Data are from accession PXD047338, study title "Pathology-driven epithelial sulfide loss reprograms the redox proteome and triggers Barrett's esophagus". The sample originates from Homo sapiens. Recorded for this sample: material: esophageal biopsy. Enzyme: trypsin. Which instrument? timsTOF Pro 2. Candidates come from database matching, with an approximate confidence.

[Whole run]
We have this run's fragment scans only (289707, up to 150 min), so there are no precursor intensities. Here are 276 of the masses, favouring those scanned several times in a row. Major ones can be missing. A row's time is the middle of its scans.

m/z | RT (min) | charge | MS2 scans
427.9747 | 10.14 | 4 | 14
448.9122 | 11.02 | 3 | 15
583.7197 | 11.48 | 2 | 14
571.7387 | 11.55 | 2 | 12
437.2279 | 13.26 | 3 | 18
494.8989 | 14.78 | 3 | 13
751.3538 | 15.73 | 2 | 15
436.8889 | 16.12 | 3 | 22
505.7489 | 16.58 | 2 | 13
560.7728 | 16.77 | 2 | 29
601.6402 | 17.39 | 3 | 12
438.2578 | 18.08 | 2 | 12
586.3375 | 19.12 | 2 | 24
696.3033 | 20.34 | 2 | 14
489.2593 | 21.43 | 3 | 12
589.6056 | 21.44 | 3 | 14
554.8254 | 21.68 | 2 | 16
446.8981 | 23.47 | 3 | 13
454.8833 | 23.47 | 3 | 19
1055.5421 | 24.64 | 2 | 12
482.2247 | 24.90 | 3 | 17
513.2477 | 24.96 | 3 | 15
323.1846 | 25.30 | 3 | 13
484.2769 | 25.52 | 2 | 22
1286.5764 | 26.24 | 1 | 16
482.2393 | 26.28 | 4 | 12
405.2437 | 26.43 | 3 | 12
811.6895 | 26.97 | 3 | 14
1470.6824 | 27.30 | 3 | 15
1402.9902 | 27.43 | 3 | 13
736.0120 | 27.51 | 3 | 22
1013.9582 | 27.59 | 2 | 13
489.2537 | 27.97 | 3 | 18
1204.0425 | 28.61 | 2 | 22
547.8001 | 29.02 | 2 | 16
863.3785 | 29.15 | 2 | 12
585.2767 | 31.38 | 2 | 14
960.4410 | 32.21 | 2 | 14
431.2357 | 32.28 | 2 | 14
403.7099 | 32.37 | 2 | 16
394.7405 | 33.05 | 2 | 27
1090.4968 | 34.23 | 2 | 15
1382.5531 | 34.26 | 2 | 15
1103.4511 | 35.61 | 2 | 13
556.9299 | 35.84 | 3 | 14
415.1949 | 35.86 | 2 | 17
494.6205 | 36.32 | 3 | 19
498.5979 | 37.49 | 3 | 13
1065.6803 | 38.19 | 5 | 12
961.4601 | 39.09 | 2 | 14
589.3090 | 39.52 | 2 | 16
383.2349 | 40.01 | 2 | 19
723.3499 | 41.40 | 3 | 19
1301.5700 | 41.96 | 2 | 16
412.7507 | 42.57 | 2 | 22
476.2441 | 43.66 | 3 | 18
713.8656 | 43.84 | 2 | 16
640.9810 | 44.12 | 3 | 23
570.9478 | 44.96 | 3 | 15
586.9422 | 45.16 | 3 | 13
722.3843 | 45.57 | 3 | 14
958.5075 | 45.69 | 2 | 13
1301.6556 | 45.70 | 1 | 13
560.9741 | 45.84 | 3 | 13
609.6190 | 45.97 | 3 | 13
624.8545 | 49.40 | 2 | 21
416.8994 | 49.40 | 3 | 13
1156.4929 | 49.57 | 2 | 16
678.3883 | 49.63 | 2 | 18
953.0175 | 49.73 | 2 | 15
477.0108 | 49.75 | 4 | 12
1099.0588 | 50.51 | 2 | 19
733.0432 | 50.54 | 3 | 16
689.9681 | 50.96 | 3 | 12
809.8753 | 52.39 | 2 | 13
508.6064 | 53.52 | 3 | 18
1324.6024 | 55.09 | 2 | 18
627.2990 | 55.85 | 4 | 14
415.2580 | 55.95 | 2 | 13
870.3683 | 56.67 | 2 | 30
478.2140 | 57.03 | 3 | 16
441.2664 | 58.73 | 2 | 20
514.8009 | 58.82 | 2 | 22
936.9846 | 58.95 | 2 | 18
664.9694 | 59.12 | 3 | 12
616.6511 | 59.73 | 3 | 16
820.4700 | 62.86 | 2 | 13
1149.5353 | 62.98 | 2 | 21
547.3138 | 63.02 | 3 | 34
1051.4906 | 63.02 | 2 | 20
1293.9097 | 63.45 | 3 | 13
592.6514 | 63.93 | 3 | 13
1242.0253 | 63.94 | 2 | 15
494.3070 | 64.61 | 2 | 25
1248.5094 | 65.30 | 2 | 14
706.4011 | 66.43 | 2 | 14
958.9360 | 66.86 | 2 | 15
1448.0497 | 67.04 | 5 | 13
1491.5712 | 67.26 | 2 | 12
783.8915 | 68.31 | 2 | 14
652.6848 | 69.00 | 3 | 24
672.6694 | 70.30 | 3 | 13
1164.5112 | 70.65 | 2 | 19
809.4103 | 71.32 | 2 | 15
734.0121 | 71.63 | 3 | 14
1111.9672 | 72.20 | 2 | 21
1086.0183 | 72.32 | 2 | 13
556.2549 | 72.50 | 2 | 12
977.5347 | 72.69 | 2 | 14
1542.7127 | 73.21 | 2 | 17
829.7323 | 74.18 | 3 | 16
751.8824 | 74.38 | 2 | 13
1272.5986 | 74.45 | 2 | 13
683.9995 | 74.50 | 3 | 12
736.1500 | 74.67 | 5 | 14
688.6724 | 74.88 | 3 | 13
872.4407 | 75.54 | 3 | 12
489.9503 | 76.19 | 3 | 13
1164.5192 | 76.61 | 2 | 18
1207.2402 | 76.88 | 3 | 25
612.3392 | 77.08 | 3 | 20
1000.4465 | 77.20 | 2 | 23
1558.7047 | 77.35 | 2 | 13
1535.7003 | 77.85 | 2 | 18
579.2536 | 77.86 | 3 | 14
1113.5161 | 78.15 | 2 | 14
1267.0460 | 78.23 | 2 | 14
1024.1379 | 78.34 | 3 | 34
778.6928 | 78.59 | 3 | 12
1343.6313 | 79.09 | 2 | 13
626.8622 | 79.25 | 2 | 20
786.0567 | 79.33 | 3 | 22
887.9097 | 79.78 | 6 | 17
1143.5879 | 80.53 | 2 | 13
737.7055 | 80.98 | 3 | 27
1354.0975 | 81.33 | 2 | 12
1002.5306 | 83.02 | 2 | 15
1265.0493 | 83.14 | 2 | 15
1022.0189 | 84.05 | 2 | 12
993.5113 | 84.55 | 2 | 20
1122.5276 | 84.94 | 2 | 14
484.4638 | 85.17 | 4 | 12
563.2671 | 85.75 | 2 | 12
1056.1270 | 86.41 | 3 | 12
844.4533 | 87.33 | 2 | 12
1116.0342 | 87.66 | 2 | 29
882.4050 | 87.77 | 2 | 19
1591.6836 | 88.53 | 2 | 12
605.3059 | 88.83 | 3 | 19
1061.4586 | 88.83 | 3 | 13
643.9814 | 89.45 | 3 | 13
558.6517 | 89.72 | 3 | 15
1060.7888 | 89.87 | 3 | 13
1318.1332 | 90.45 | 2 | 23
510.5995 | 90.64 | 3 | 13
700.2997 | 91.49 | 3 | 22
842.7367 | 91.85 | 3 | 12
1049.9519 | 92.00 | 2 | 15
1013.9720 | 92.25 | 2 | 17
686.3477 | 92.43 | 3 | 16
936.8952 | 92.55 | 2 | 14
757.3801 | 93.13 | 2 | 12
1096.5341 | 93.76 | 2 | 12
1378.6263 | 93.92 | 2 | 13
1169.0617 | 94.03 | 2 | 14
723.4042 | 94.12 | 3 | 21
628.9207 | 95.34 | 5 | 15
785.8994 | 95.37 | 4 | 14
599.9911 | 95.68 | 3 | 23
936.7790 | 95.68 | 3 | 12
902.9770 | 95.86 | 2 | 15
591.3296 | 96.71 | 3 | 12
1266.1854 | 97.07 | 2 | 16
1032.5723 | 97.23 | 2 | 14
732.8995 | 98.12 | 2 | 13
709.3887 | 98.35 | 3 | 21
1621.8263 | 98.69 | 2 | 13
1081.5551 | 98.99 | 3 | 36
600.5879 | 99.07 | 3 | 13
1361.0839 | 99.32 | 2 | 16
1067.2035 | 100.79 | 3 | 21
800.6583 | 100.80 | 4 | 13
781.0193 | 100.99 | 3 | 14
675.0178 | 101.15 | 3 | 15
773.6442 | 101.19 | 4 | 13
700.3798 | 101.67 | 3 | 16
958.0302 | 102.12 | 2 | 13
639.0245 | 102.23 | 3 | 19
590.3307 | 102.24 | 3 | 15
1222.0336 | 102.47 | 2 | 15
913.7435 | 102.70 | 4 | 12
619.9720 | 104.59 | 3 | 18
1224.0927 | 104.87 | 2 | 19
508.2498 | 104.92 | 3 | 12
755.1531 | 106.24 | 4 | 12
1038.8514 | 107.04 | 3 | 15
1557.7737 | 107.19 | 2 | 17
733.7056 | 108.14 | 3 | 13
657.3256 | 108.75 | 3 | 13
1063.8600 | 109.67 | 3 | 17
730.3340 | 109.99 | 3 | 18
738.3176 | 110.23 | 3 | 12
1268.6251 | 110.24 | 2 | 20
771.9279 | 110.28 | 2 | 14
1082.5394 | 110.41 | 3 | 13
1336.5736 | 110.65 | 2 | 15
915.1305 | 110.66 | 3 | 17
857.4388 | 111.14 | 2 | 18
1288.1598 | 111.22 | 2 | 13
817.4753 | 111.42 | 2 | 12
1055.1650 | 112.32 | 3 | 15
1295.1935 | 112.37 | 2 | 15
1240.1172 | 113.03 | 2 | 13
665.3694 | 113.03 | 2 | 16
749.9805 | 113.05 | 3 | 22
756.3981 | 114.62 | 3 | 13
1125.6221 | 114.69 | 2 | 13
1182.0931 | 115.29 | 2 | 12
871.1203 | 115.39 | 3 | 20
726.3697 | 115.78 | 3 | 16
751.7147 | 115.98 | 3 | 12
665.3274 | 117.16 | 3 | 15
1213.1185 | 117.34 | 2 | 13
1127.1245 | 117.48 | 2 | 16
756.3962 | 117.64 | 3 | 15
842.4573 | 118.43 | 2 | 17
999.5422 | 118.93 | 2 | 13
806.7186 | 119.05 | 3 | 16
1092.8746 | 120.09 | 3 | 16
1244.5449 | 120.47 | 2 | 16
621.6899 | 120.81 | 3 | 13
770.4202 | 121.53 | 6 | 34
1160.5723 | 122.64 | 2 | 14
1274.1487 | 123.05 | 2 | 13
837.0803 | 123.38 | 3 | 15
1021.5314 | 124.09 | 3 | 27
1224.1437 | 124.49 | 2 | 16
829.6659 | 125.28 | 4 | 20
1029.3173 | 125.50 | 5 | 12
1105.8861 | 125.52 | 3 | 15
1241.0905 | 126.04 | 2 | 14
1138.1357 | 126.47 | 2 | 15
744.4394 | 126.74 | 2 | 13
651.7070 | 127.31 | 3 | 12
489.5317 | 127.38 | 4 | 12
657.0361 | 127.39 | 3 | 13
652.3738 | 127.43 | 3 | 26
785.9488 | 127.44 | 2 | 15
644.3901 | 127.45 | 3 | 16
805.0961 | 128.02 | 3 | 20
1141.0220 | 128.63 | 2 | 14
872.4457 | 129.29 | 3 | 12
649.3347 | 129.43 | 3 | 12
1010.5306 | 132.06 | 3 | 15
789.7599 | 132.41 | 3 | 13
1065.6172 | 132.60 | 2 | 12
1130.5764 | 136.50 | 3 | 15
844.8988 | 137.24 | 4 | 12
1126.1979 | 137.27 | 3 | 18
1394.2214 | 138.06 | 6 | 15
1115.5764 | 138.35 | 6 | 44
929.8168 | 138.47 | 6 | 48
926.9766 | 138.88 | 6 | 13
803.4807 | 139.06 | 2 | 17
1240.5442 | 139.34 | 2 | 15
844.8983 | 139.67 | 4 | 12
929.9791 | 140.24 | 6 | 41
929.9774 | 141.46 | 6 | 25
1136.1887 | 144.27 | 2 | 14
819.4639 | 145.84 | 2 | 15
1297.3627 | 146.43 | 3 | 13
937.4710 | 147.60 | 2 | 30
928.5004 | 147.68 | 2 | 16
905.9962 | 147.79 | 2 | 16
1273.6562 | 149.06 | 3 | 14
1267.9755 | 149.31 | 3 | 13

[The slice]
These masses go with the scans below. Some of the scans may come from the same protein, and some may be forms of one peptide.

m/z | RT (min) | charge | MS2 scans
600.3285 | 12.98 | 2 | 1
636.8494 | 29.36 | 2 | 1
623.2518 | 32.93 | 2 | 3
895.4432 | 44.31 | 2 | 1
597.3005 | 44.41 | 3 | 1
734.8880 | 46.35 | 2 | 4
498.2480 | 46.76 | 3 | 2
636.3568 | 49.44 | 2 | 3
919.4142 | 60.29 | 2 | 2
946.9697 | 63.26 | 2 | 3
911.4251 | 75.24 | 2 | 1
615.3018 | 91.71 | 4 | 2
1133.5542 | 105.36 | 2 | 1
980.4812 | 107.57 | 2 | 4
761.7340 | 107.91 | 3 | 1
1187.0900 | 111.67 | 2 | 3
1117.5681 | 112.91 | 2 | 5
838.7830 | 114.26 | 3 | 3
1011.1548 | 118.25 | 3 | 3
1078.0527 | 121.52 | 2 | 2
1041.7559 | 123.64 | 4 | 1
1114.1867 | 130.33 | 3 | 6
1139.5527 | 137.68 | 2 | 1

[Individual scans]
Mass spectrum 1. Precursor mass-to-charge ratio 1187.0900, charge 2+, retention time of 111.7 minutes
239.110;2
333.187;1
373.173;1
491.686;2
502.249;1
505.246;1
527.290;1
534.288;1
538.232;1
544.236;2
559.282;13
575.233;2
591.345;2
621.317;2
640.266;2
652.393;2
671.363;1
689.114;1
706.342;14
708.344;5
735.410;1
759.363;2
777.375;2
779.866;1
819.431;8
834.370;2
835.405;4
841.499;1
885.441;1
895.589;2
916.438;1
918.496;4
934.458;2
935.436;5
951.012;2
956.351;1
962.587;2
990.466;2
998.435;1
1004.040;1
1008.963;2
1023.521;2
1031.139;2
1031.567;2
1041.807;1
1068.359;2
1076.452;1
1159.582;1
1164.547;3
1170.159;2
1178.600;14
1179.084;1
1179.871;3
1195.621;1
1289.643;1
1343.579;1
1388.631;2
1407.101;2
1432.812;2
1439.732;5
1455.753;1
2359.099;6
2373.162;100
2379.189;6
ID: LQSYVDAGTPM(ox)YLVIFPEGTR
Estimated confidence: 90%
Not ruled out: none
Interpreted peaks:
  2373.162 precursor
  706.342 b6
  559.282 y5
  819.431 y7
  935.436 b9
  918.496 y8
  777.375 b7
  759.363 b7-H2O
  333.187 y3

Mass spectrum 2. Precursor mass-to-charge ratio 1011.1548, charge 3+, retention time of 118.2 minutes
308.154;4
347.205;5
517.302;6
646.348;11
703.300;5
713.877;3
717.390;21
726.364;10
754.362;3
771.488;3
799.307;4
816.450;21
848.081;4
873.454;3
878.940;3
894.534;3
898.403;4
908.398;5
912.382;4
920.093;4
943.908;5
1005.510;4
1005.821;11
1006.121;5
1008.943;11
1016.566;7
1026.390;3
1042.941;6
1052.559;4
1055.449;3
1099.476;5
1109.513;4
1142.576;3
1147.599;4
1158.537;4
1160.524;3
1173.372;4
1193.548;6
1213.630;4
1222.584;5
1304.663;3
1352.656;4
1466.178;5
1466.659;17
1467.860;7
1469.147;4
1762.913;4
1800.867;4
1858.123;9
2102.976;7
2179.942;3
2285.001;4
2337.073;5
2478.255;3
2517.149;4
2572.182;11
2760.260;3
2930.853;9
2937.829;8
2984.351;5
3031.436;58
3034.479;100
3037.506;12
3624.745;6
ID: EYGM(ox)IYLGKDTN(deam)GENIAESLVAEGLATR
Estimated confidence: 65%
Not ruled out: EYGM(ox)IYLGKDTNGEN(deam)IAESLVAEGLATR (10%)
Interpreted peaks, assuming the first:
  3031.436 precursor
  816.450 y8
  717.390 y7
  2572.182 b24
  646.348 y6
  1016.566 y10
  1193.548 b22 2+
  517.302 y5
  1042.941 b19-H2O 2+
  347.205 y3
  1099.476 b20-H2O 2+
  943.908 b17 2+
  908.398 b16 2+
  713.877 y14-NH3 2+

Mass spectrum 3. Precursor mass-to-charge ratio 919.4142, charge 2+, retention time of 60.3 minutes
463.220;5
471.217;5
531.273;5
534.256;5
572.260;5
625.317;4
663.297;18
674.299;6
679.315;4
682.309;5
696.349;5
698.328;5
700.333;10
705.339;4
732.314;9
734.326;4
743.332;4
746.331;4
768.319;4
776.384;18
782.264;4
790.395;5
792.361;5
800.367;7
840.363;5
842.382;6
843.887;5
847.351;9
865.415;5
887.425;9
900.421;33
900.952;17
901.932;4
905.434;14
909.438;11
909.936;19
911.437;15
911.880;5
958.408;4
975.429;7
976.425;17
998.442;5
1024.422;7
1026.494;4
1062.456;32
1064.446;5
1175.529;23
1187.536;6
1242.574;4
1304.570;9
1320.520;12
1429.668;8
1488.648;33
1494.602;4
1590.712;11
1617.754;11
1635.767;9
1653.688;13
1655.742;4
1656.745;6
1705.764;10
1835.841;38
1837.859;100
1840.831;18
ID: M(ox)IHQHLSSRTHGSEDS
Estimated confidence: 65%
Not ruled out: none
Interpreted peaks:
  1062.456 y10
  1175.529 y11
  663.297 b5
  776.384 b6
  1617.754 b14
  800.367 b14-H2O 2+
  975.429 y9

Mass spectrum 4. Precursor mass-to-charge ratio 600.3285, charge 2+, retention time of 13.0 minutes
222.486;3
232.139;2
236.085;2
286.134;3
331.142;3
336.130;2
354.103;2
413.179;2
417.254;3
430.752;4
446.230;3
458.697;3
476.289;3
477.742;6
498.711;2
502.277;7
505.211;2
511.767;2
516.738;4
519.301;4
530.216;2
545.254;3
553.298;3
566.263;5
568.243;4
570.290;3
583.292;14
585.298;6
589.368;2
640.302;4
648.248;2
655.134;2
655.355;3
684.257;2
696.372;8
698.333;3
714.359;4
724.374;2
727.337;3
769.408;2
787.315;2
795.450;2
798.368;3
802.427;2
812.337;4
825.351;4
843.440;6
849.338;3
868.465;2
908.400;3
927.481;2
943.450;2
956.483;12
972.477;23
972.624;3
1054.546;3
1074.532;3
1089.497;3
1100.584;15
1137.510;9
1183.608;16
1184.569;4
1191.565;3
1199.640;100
ID: VKEFLHNQGK
Estimated confidence: 99%
Not ruled out: none
Interpreted peaks:
  1199.640 precursor
  972.477 y8
  1100.584 y9
  583.292 y5
  696.372 y6
  843.440 y7
  477.742 y8-H2O 2+
  566.263 y5-NH3
  446.230 y4
  868.465 b7

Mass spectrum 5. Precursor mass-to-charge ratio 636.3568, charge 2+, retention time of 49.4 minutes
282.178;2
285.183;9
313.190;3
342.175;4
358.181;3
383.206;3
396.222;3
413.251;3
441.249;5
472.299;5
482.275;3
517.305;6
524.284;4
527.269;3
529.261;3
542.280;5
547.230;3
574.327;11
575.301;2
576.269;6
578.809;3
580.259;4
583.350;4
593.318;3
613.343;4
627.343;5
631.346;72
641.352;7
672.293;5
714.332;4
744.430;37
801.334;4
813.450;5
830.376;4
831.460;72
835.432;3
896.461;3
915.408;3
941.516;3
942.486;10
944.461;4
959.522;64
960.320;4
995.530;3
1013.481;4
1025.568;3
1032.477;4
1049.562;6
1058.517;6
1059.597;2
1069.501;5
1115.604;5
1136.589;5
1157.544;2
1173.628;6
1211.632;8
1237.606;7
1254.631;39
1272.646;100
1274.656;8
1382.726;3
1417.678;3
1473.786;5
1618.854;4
ID: VGGVQSLGGTGALR
Estimated confidence: 99%
Not ruled out: none
Interpreted peaks:
  631.346 y7
  831.460 y9
  959.522 y10
  744.430 y8
  574.327 y6
  942.486 y10-NH3
  641.352 b7
  517.305 y5
  441.249 b5
  1115.604 y12
  813.450 y9-H2O
  627.343 precursor-H2O 2+
  613.343 y7-H2O
  342.175 internal-GGVQ
  941.516 y10-H2O
  313.190 b4

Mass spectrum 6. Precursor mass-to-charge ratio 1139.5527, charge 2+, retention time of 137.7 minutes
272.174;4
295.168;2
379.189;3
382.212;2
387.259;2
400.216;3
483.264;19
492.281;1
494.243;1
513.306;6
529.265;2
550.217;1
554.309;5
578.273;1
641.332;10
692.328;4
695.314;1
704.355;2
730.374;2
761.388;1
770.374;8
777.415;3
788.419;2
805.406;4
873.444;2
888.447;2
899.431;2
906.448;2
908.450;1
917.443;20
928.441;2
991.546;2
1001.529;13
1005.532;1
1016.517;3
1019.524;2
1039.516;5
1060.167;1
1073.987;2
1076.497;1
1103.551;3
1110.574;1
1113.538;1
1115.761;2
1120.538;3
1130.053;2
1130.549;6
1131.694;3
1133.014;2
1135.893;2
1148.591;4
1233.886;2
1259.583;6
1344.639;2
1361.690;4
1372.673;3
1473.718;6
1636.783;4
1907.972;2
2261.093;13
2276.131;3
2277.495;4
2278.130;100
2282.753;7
ID: ALGSAIEYTIENVFESAPNPR
Estimated confidence: 90%
Not ruled out: none
Interpreted peaks:
  2278.130 precursor
  917.443 y8
  483.264 y4
  1001.529 b10-H2O
  641.332 y6
  770.374 y7
  1130.549 y10
  1259.583 y11
  513.306 b6
  1473.718 y13
  554.309 y5
  1636.783 y14
  272.174 y2
  1148.591 b11
  805.406 b8
  1361.690 b13
  1016.517 y9
  400.216 b5
  1372.673 y12
  1019.524 b10
  906.448 b9
  888.447 b9-H2O
  899.431 y8-H2O
  382.212 b5-H2O
  1344.639 b13-NH3
  1113.538 y10-NH3

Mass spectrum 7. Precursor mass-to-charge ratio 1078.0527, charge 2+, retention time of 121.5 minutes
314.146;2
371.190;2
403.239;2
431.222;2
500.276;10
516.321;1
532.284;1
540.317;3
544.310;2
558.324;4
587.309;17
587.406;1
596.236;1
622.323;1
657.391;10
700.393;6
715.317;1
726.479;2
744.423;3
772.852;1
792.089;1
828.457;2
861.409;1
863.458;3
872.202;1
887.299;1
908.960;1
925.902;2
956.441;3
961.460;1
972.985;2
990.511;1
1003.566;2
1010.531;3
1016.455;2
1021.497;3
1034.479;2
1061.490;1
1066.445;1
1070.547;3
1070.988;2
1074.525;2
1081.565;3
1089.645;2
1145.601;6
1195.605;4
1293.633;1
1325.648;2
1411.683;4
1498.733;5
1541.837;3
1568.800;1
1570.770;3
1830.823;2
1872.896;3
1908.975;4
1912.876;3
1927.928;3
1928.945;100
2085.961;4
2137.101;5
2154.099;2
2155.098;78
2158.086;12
ID: LLPSFVSSENAFYLSPDIR
Estimated confidence: 99%
Not ruled out: none
Interpreted peaks:
  1928.945 y17
  2155.098 precursor
  587.309 y5
  500.276 y4
  657.391 b6
  1145.601 b11
  700.393 y6
  1498.733 y13
  1195.605 y10
  558.324 b5
  1411.683 y12
  1010.531 y8
  540.317 b5-H2O
  744.423 b7
  1021.497 y18 2+
  956.441 y17-NH3 2+
  863.458 y7
  1081.565 y9
  532.284 y9-H2O 2+
  1568.800 b14

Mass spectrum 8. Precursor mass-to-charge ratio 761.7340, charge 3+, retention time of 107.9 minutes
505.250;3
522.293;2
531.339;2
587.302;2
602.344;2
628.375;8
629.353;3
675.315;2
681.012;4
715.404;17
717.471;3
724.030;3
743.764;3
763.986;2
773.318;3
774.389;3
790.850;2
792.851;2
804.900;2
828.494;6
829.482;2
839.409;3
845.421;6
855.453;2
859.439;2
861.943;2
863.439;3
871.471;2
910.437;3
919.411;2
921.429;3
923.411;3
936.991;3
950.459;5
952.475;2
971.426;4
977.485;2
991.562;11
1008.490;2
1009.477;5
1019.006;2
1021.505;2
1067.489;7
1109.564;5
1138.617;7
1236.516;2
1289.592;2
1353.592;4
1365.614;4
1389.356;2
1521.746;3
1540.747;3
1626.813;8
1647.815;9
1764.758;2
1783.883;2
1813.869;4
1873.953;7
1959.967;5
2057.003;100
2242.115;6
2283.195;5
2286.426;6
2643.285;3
Relative to scan 7, the neutral mass is about 128.09 Da heavier. Shifted by that mass: that scan's y4 to 628.375 (y5 here), y5 to 715.404 (y6 here), y6 to 828.494 (y7 here), y7 to 991.562 (y8 here), y8 to 1138.617 (y9 here).
ID: LLPSFVSSENAFYLSPDIRK
Estimated confidence: 99%
Not ruled out: none
Interpreted peaks:
  2057.003 y18
  715.404 y6
  991.562 y8
  1626.813 y14
  628.375 y5
  1138.617 y9
  828.494 y7
  1959.967 y17
  2283.195 precursor
  1521.746 y13-H2O
  863.439 y15 2+
  936.991 y16 2+
  804.900 y14-H2O 2+

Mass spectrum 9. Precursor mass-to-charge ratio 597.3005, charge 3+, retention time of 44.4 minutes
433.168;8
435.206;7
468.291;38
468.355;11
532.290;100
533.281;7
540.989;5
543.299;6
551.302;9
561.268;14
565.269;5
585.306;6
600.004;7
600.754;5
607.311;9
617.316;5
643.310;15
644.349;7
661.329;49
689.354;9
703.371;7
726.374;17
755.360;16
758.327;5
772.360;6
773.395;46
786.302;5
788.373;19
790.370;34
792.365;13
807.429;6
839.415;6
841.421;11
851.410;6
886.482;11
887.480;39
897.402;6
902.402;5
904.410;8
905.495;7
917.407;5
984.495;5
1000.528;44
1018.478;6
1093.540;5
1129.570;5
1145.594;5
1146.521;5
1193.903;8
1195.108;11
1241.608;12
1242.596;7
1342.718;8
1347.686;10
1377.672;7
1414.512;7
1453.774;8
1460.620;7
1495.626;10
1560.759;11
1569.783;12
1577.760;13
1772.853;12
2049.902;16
ID: LVDKSTELNEEPLM(ox)R
Estimated confidence: 99%
Not ruled out: none
Interpreted peaks:
  532.290 y4
  661.329 y5
  773.395 b7
  1000.528 b9
  468.291 y4-CH4SO
  790.370 y6
  726.374 b13-NH3 2+
  643.310 y5-H2O
  1577.760 y13
  1241.608 b11-NH3
  886.482 b8
  904.410 y7
  644.349 b6
  772.360 y6-H2O
  543.299 b5
  1129.570 b10
  565.269 y9-NH3 2+
  1146.521 y9

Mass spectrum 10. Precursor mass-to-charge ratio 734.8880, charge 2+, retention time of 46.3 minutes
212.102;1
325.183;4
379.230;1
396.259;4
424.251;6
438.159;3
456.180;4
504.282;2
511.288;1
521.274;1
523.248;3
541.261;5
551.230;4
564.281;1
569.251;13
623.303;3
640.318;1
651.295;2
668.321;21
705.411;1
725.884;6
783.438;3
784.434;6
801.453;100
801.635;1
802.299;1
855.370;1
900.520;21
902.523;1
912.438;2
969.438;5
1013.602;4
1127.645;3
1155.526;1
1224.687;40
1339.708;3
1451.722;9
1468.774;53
ID: EDPNLVPSISNKR
Estimated confidence: 99%
Not ruled out: none
Interpreted peaks:
  801.453 y7
  1224.687 y11
  900.520 y8
  668.321 b6
  569.251 b5
  784.434 y7-NH3
  725.884 precursor-H2O 2+
  424.251 internal-PNLV
  541.261 a5
  1013.602 y9
  325.183 internal-PNL
  438.159 b4-H2O
  1127.645 y10
  1339.708 y12
  783.438 y7-H2O
  651.295 b6-NH3
  504.282 y4
  212.102 internal-PN

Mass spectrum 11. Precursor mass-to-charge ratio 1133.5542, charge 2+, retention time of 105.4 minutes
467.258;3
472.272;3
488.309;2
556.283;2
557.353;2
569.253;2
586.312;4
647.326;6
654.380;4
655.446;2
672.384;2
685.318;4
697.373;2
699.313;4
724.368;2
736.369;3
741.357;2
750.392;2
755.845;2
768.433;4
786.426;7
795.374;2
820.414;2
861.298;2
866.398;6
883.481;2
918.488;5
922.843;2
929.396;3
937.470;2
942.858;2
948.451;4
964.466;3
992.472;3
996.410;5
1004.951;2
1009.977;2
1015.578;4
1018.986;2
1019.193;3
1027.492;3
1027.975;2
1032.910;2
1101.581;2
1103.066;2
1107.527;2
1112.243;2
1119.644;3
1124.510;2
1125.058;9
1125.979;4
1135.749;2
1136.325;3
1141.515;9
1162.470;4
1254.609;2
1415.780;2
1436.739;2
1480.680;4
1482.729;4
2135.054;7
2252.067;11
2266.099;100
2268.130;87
ID: no peptide assigned

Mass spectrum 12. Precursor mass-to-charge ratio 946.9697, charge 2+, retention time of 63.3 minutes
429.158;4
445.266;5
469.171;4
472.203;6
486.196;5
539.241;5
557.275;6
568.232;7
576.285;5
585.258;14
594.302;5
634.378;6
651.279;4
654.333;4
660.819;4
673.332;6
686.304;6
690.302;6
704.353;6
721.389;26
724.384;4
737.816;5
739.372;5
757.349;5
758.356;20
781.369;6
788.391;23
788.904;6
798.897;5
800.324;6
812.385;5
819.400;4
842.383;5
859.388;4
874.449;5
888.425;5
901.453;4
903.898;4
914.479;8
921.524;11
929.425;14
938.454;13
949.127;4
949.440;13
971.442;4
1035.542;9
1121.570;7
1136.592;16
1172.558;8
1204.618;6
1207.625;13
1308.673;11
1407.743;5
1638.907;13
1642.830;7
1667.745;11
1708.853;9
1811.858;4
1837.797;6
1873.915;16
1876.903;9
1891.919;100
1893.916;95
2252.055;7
ID: EGGANGVTATNTVSGLM(ox)GLK
Estimated confidence: 90%
Not ruled out: none
Interpreted peaks:
  721.389 y7
  1136.592 y11
  585.258 b7
  938.454 precursor-NH3 2+
  1207.625 y12
  1308.673 y13
  1035.542 y10
  1172.558 b13
  568.232 b7-NH3
  704.353 y7-NH3
  686.304 b8
  757.349 b9
  1407.743 y14
  486.196 b6
  469.171 b6-NH3
  724.384 y15-NH3 2+

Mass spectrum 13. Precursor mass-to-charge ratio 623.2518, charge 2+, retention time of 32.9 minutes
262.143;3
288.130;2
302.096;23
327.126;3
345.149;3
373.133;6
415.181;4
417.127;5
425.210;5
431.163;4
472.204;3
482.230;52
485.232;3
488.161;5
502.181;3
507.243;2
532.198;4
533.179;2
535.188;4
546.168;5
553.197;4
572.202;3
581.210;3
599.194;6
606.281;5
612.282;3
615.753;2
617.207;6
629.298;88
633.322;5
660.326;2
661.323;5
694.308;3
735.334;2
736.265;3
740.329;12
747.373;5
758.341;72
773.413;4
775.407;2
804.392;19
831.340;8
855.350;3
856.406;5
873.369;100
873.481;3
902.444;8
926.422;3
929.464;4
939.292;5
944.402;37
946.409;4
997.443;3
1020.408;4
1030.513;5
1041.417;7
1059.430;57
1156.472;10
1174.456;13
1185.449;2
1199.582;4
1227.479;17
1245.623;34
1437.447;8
ID: ADDADEFGYSR
Estimated confidence: 99%
Not ruled out: none
Interpreted peaks:
  873.369 y7
  629.298 y5
  758.341 y6
  1059.430 y9
  482.230 y4
  944.402 y8
  302.096 b3
  1174.456 y10
  740.329 y6-H2O
  1041.417 y9-H2O
  599.194 b6-H2O
  617.207 b6
  373.133 b4
  425.210 y3
  488.161 b5
  855.350 y7-H2O

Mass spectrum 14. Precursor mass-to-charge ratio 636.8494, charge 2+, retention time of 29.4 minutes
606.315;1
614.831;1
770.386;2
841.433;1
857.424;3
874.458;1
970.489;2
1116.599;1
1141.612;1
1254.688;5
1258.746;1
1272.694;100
ID: LATLSDQVNRR
Estimated confidence: 60%
Not ruled out: none
Interpreted peaks:
  1272.694 precursor
  857.424 y7-NH3
  770.386 y6-NH3
  970.489 y8-NH3
  874.458 y7
  1141.612 y10-H2O

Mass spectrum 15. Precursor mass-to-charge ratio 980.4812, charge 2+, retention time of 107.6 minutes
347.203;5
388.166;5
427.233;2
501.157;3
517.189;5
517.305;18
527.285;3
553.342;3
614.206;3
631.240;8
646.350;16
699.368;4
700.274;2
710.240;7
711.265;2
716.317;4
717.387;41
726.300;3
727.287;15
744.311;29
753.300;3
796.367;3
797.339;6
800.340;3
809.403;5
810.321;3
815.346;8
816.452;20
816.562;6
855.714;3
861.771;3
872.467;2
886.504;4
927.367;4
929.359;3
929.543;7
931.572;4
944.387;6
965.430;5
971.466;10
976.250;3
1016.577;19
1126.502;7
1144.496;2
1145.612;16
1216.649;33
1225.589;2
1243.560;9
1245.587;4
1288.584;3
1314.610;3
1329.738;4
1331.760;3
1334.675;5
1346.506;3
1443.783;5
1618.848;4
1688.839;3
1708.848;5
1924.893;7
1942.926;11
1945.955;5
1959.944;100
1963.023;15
ID: DTNGENIAESLVAEGLATR
Estimated confidence: 99%
Not ruled out: none
Interpreted peaks:
  1959.944 precursor
  717.387 y7
  1216.649 y12
  744.311 b7
  816.452 y8
  1016.577 y10
  517.305 y5
  646.350 y6
  1145.612 y11
  727.287 b7-NH3
  971.466 precursor-H2O 2+
  1243.560 b12
  631.240 b6
  815.346 b8
  929.543 y9
  1126.502 b11-H2O
  797.339 b8-H2O
  944.387 b9
  1443.783 y14
  347.203 y3
  517.189 b5
  927.367 b9-NH3
  716.317 a7
  1329.738 y13
  699.368 y7-H2O
  614.206 b6-NH3
  726.300 b7-H2O
  1314.610 b13
  1225.589 b12-H2O
  1144.496 b11

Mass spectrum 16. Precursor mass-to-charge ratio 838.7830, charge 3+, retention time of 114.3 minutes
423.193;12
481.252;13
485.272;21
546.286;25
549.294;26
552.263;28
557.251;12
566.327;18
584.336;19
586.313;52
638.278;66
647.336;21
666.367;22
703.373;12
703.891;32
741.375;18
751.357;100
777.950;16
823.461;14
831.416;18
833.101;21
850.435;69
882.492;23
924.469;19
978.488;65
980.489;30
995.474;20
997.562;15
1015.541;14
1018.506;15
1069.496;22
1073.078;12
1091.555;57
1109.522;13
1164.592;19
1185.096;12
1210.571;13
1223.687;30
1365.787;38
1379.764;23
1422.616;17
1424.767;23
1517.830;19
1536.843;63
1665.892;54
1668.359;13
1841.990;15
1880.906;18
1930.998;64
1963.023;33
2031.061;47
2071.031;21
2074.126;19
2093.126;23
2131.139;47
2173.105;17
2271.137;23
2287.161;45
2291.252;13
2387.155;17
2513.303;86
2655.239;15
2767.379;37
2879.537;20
ID: VGNLTVVGKEPESILQVLSQM(ox)EK
Estimated confidence: 99%
Not ruled out: none
Interpreted peaks:
  751.357 y6
  850.435 y7
  638.278 y5
  978.488 y8
  1930.998 y17
  1536.843 b15
  1091.555 y9
  2131.139 y19
  703.891 b14-NH3 2+
  1223.687 b12
  546.286 y9 2+
  882.492 b17 2+
  666.367 b7-NH3
  647.336 b13-NH3 2+
  833.101 precursor-NH3 3+
  485.272 b5
  2074.126 b20-H2O
  584.336 b6
  566.327 b6-H2O
  997.562 b10
  1015.541 y18 2+
  423.193 y3
  703.373 b14-H2O 2+

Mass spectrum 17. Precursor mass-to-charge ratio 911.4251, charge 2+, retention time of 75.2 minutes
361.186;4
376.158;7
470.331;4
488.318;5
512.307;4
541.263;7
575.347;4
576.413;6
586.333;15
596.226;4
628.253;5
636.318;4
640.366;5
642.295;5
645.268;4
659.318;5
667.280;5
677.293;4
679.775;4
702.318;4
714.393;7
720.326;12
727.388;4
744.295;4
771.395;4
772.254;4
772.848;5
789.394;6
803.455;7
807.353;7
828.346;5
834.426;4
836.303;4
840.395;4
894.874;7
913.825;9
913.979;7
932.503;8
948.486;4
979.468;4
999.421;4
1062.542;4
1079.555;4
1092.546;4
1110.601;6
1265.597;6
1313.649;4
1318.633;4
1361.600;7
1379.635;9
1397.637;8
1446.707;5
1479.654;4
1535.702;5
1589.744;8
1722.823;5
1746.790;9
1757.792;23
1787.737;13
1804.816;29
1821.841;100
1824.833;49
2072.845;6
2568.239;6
ID: M(ox)EVQEQEEDISSLIR
Estimated confidence: 90%
Not ruled out: none
Interpreted peaks:
  1821.841 precursor
  932.503 y8
  376.158 b3
  803.455 y7
  488.318 y4
  1446.707 y12
  575.347 y5
  744.295 b6-NH3
  1318.633 y11

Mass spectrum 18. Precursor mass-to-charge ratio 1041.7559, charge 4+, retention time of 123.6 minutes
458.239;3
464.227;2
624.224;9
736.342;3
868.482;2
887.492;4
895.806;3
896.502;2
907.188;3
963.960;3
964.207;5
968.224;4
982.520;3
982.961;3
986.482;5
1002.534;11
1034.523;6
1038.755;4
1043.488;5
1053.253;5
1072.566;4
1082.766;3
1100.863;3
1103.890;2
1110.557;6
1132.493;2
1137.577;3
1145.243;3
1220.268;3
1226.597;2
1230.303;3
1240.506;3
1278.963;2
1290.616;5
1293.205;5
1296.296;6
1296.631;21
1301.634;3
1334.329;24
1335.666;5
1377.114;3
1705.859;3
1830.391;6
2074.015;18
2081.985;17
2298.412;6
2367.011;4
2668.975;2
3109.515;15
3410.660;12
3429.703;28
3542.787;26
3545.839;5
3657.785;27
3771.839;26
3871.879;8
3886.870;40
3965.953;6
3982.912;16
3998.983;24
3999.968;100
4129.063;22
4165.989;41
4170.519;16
ID: none found

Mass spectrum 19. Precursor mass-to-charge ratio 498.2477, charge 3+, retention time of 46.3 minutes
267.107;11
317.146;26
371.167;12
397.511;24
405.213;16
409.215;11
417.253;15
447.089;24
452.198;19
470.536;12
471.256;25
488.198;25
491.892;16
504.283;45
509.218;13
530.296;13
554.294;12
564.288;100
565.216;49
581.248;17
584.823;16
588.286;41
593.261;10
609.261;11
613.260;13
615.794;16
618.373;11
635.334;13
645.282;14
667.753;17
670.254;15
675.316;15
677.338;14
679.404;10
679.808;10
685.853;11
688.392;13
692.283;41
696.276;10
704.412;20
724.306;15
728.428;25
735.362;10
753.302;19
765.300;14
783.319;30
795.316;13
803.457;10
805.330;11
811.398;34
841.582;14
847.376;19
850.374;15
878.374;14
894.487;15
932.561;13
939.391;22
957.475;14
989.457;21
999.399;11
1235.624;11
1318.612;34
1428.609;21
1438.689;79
ID: no reliable match

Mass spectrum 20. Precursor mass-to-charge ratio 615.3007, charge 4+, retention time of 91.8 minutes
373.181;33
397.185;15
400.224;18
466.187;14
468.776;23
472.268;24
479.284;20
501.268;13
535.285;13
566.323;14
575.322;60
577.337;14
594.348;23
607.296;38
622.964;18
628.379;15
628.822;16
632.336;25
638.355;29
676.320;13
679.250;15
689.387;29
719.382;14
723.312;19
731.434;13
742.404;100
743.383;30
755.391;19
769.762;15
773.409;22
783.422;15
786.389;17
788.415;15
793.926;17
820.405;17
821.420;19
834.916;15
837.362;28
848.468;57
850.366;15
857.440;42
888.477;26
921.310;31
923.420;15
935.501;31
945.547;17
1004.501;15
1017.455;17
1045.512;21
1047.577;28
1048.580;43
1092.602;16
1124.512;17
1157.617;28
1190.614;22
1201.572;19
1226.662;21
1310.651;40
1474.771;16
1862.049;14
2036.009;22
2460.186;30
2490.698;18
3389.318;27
ID: KGLEFPM(ox)TDLDM(ox)LSPIHTPQR
Estimated confidence: 90%
Not ruled out: none
Interpreted peaks:
  575.322 b5
  848.468 y7
  1048.580 y9
  1310.651 y11
  935.501 y8
  400.224 y3
  1017.455 b9-H2O
  820.405 y14 2+
  501.268 y4

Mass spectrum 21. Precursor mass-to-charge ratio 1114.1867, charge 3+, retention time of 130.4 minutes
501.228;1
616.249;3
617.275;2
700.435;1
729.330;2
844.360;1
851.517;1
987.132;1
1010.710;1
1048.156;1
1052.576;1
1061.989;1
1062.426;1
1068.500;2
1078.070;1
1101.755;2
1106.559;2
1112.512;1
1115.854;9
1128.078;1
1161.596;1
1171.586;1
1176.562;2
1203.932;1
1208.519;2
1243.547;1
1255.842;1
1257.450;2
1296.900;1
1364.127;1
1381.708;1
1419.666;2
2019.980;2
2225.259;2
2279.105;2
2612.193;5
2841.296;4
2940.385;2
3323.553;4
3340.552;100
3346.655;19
ID: AAGSDVDIDM(ox)AFILDSAETTTLFQFNEM(ox)KK
Estimated confidence: 60%
Not ruled out: none
Interpreted peaks:
  2612.193 y22
  616.249 b7
  2279.105 y19
  729.330 b8
  844.360 b9
  1062.426 b11
  501.228 b6

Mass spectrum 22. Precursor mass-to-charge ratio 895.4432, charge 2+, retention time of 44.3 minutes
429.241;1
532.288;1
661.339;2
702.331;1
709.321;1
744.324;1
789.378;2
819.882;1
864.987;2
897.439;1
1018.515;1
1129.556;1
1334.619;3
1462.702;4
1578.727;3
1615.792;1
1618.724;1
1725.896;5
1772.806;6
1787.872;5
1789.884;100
Same neutral mass as scan 9, in a different charge state and at about the same time. The peaks in common include scan 9's b10, y4 and y5.
ID: LVDKSTELNEEPLM(ox)R
Estimated confidence: 90%
Not ruled out: none
Interpreted peaks:
  1789.884 precursor
  1462.702 y12
  1334.619 y11
  789.378 y13 2+
  661.339 y5
  532.288 y4
  1129.556 b10
  1615.792 b14

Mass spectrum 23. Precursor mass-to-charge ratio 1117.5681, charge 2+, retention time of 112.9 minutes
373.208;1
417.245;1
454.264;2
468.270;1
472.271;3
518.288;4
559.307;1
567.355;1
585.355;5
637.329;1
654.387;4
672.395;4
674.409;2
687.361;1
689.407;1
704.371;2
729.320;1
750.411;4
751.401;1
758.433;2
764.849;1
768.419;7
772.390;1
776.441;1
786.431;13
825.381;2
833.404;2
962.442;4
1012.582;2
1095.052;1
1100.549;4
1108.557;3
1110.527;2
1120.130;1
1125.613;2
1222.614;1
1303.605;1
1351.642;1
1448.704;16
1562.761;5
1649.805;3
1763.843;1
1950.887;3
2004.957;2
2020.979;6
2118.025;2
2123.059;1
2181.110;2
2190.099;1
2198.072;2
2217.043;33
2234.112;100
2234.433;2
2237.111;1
ID: IVASTLSNPELFEEWTGNVK
Estimated confidence: 99%
Not ruled out: none
Interpreted peaks:
  2234.112 precursor
  1448.704 y12
  786.431 b8
  768.419 b8-H2O
  1562.761 y13
  585.355 b6
  518.288 y5
  654.387 b7-H2O
  672.395 b7
  962.442 y8
  472.271 b5
  1108.557 precursor-H2O 2+
  1649.805 y14
  758.433 a8
  1125.613 b11
  833.404 y7
  704.371 y6
  825.381 y14 2+
  454.264 b5-H2O
  2004.957 y18-NH3
  417.245 y4
  1351.642 y11
  1222.614 y10
  567.355 b6-H2O
  373.208 internal-ASTL

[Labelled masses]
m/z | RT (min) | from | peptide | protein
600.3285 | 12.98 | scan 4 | VKEFLHNQGK | RNPEP
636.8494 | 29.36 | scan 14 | LATLSDQVNRR (uncertain) | MYO18A, if the peptide is right
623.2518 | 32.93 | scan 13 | ADDADEFGYSR | SND1
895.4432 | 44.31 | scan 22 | LVDKSTELNEEPLM(ox)R | COL6A3
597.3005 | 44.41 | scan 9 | LVDKSTELNEEPLM(ox)R | COL6A3
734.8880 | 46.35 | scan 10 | EDPNLVPSISNKR | COX5B
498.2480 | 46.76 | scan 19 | unknown | -
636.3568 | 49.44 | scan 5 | VGGVQSLGGTGALR | GOT1
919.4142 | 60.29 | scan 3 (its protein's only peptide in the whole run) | M(ox)IHQHLSSRTHGSEDS (uncertain) | IL21, if the peptide is right (rests on one peptide)
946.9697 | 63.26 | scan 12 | EGGANGVTATNTVSGLM(ox)GLK | DPYD
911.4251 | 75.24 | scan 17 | M(ox)EVQEQEEDISSLIR | PRKDC
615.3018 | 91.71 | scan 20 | KGLEFPM(ox)TDLDM(ox)LSPIHTPQR | TOM1
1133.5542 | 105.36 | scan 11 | unknown | -
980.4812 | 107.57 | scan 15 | DTNGENIAESLVAEGLATR | SND1
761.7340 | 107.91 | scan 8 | LLPSFVSSENAFYLSPDIRK | COL6A3
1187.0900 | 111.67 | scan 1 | LQSYVDAGTPM(ox)YLVIFPEGTR | AGPAT5
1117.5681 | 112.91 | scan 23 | IVASTLSNPELFEEWTGNVK | GOT1
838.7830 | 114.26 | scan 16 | VGNLTVVGKEPESILQVLSQM(ox)EK | GOT1
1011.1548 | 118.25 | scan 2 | EYGM(ox)IYLGKDTN(deam)GENIAESLVAEGLATR (uncertain) | SND1, if the peptide is right
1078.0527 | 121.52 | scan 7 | LLPSFVSSENAFYLSPDIR | COL6A3
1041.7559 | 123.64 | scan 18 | unknown | -
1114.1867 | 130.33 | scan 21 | AAGSDVDIDM(ox)AFILDSAETTTLFQFNEM(ox)KK (uncertain) | COL6A3, if the peptide is right
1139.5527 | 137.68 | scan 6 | ALGSAIEYTIENVFESAPNPR | COL6A3

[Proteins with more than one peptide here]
- Scans 5, 16 and 23: 3 peptides of Aspartate aminotransferase, cytoplasmic (GOT1, P17174). These scans cover residues 101-114, 268-290 and 306-325 of its 413 residues.
- Scans 6, 7, 8, 9 and 22: 4 peptides of Collagen alpha-3(VI) chain (COL6A3, P12111). These scans cover residues 2714-2734, 2797-2811 and 2815-2834 of its 3177 residues. Scan 21 may belong here too.
- Scans 13 and 15: 2 peptides of Staphylococcal nuclease domain-containing protein 1 (SND1, Q7KZF4). These scans cover residues 117-135 and 900-910 of its 910 residues. Scan 2 may belong here too.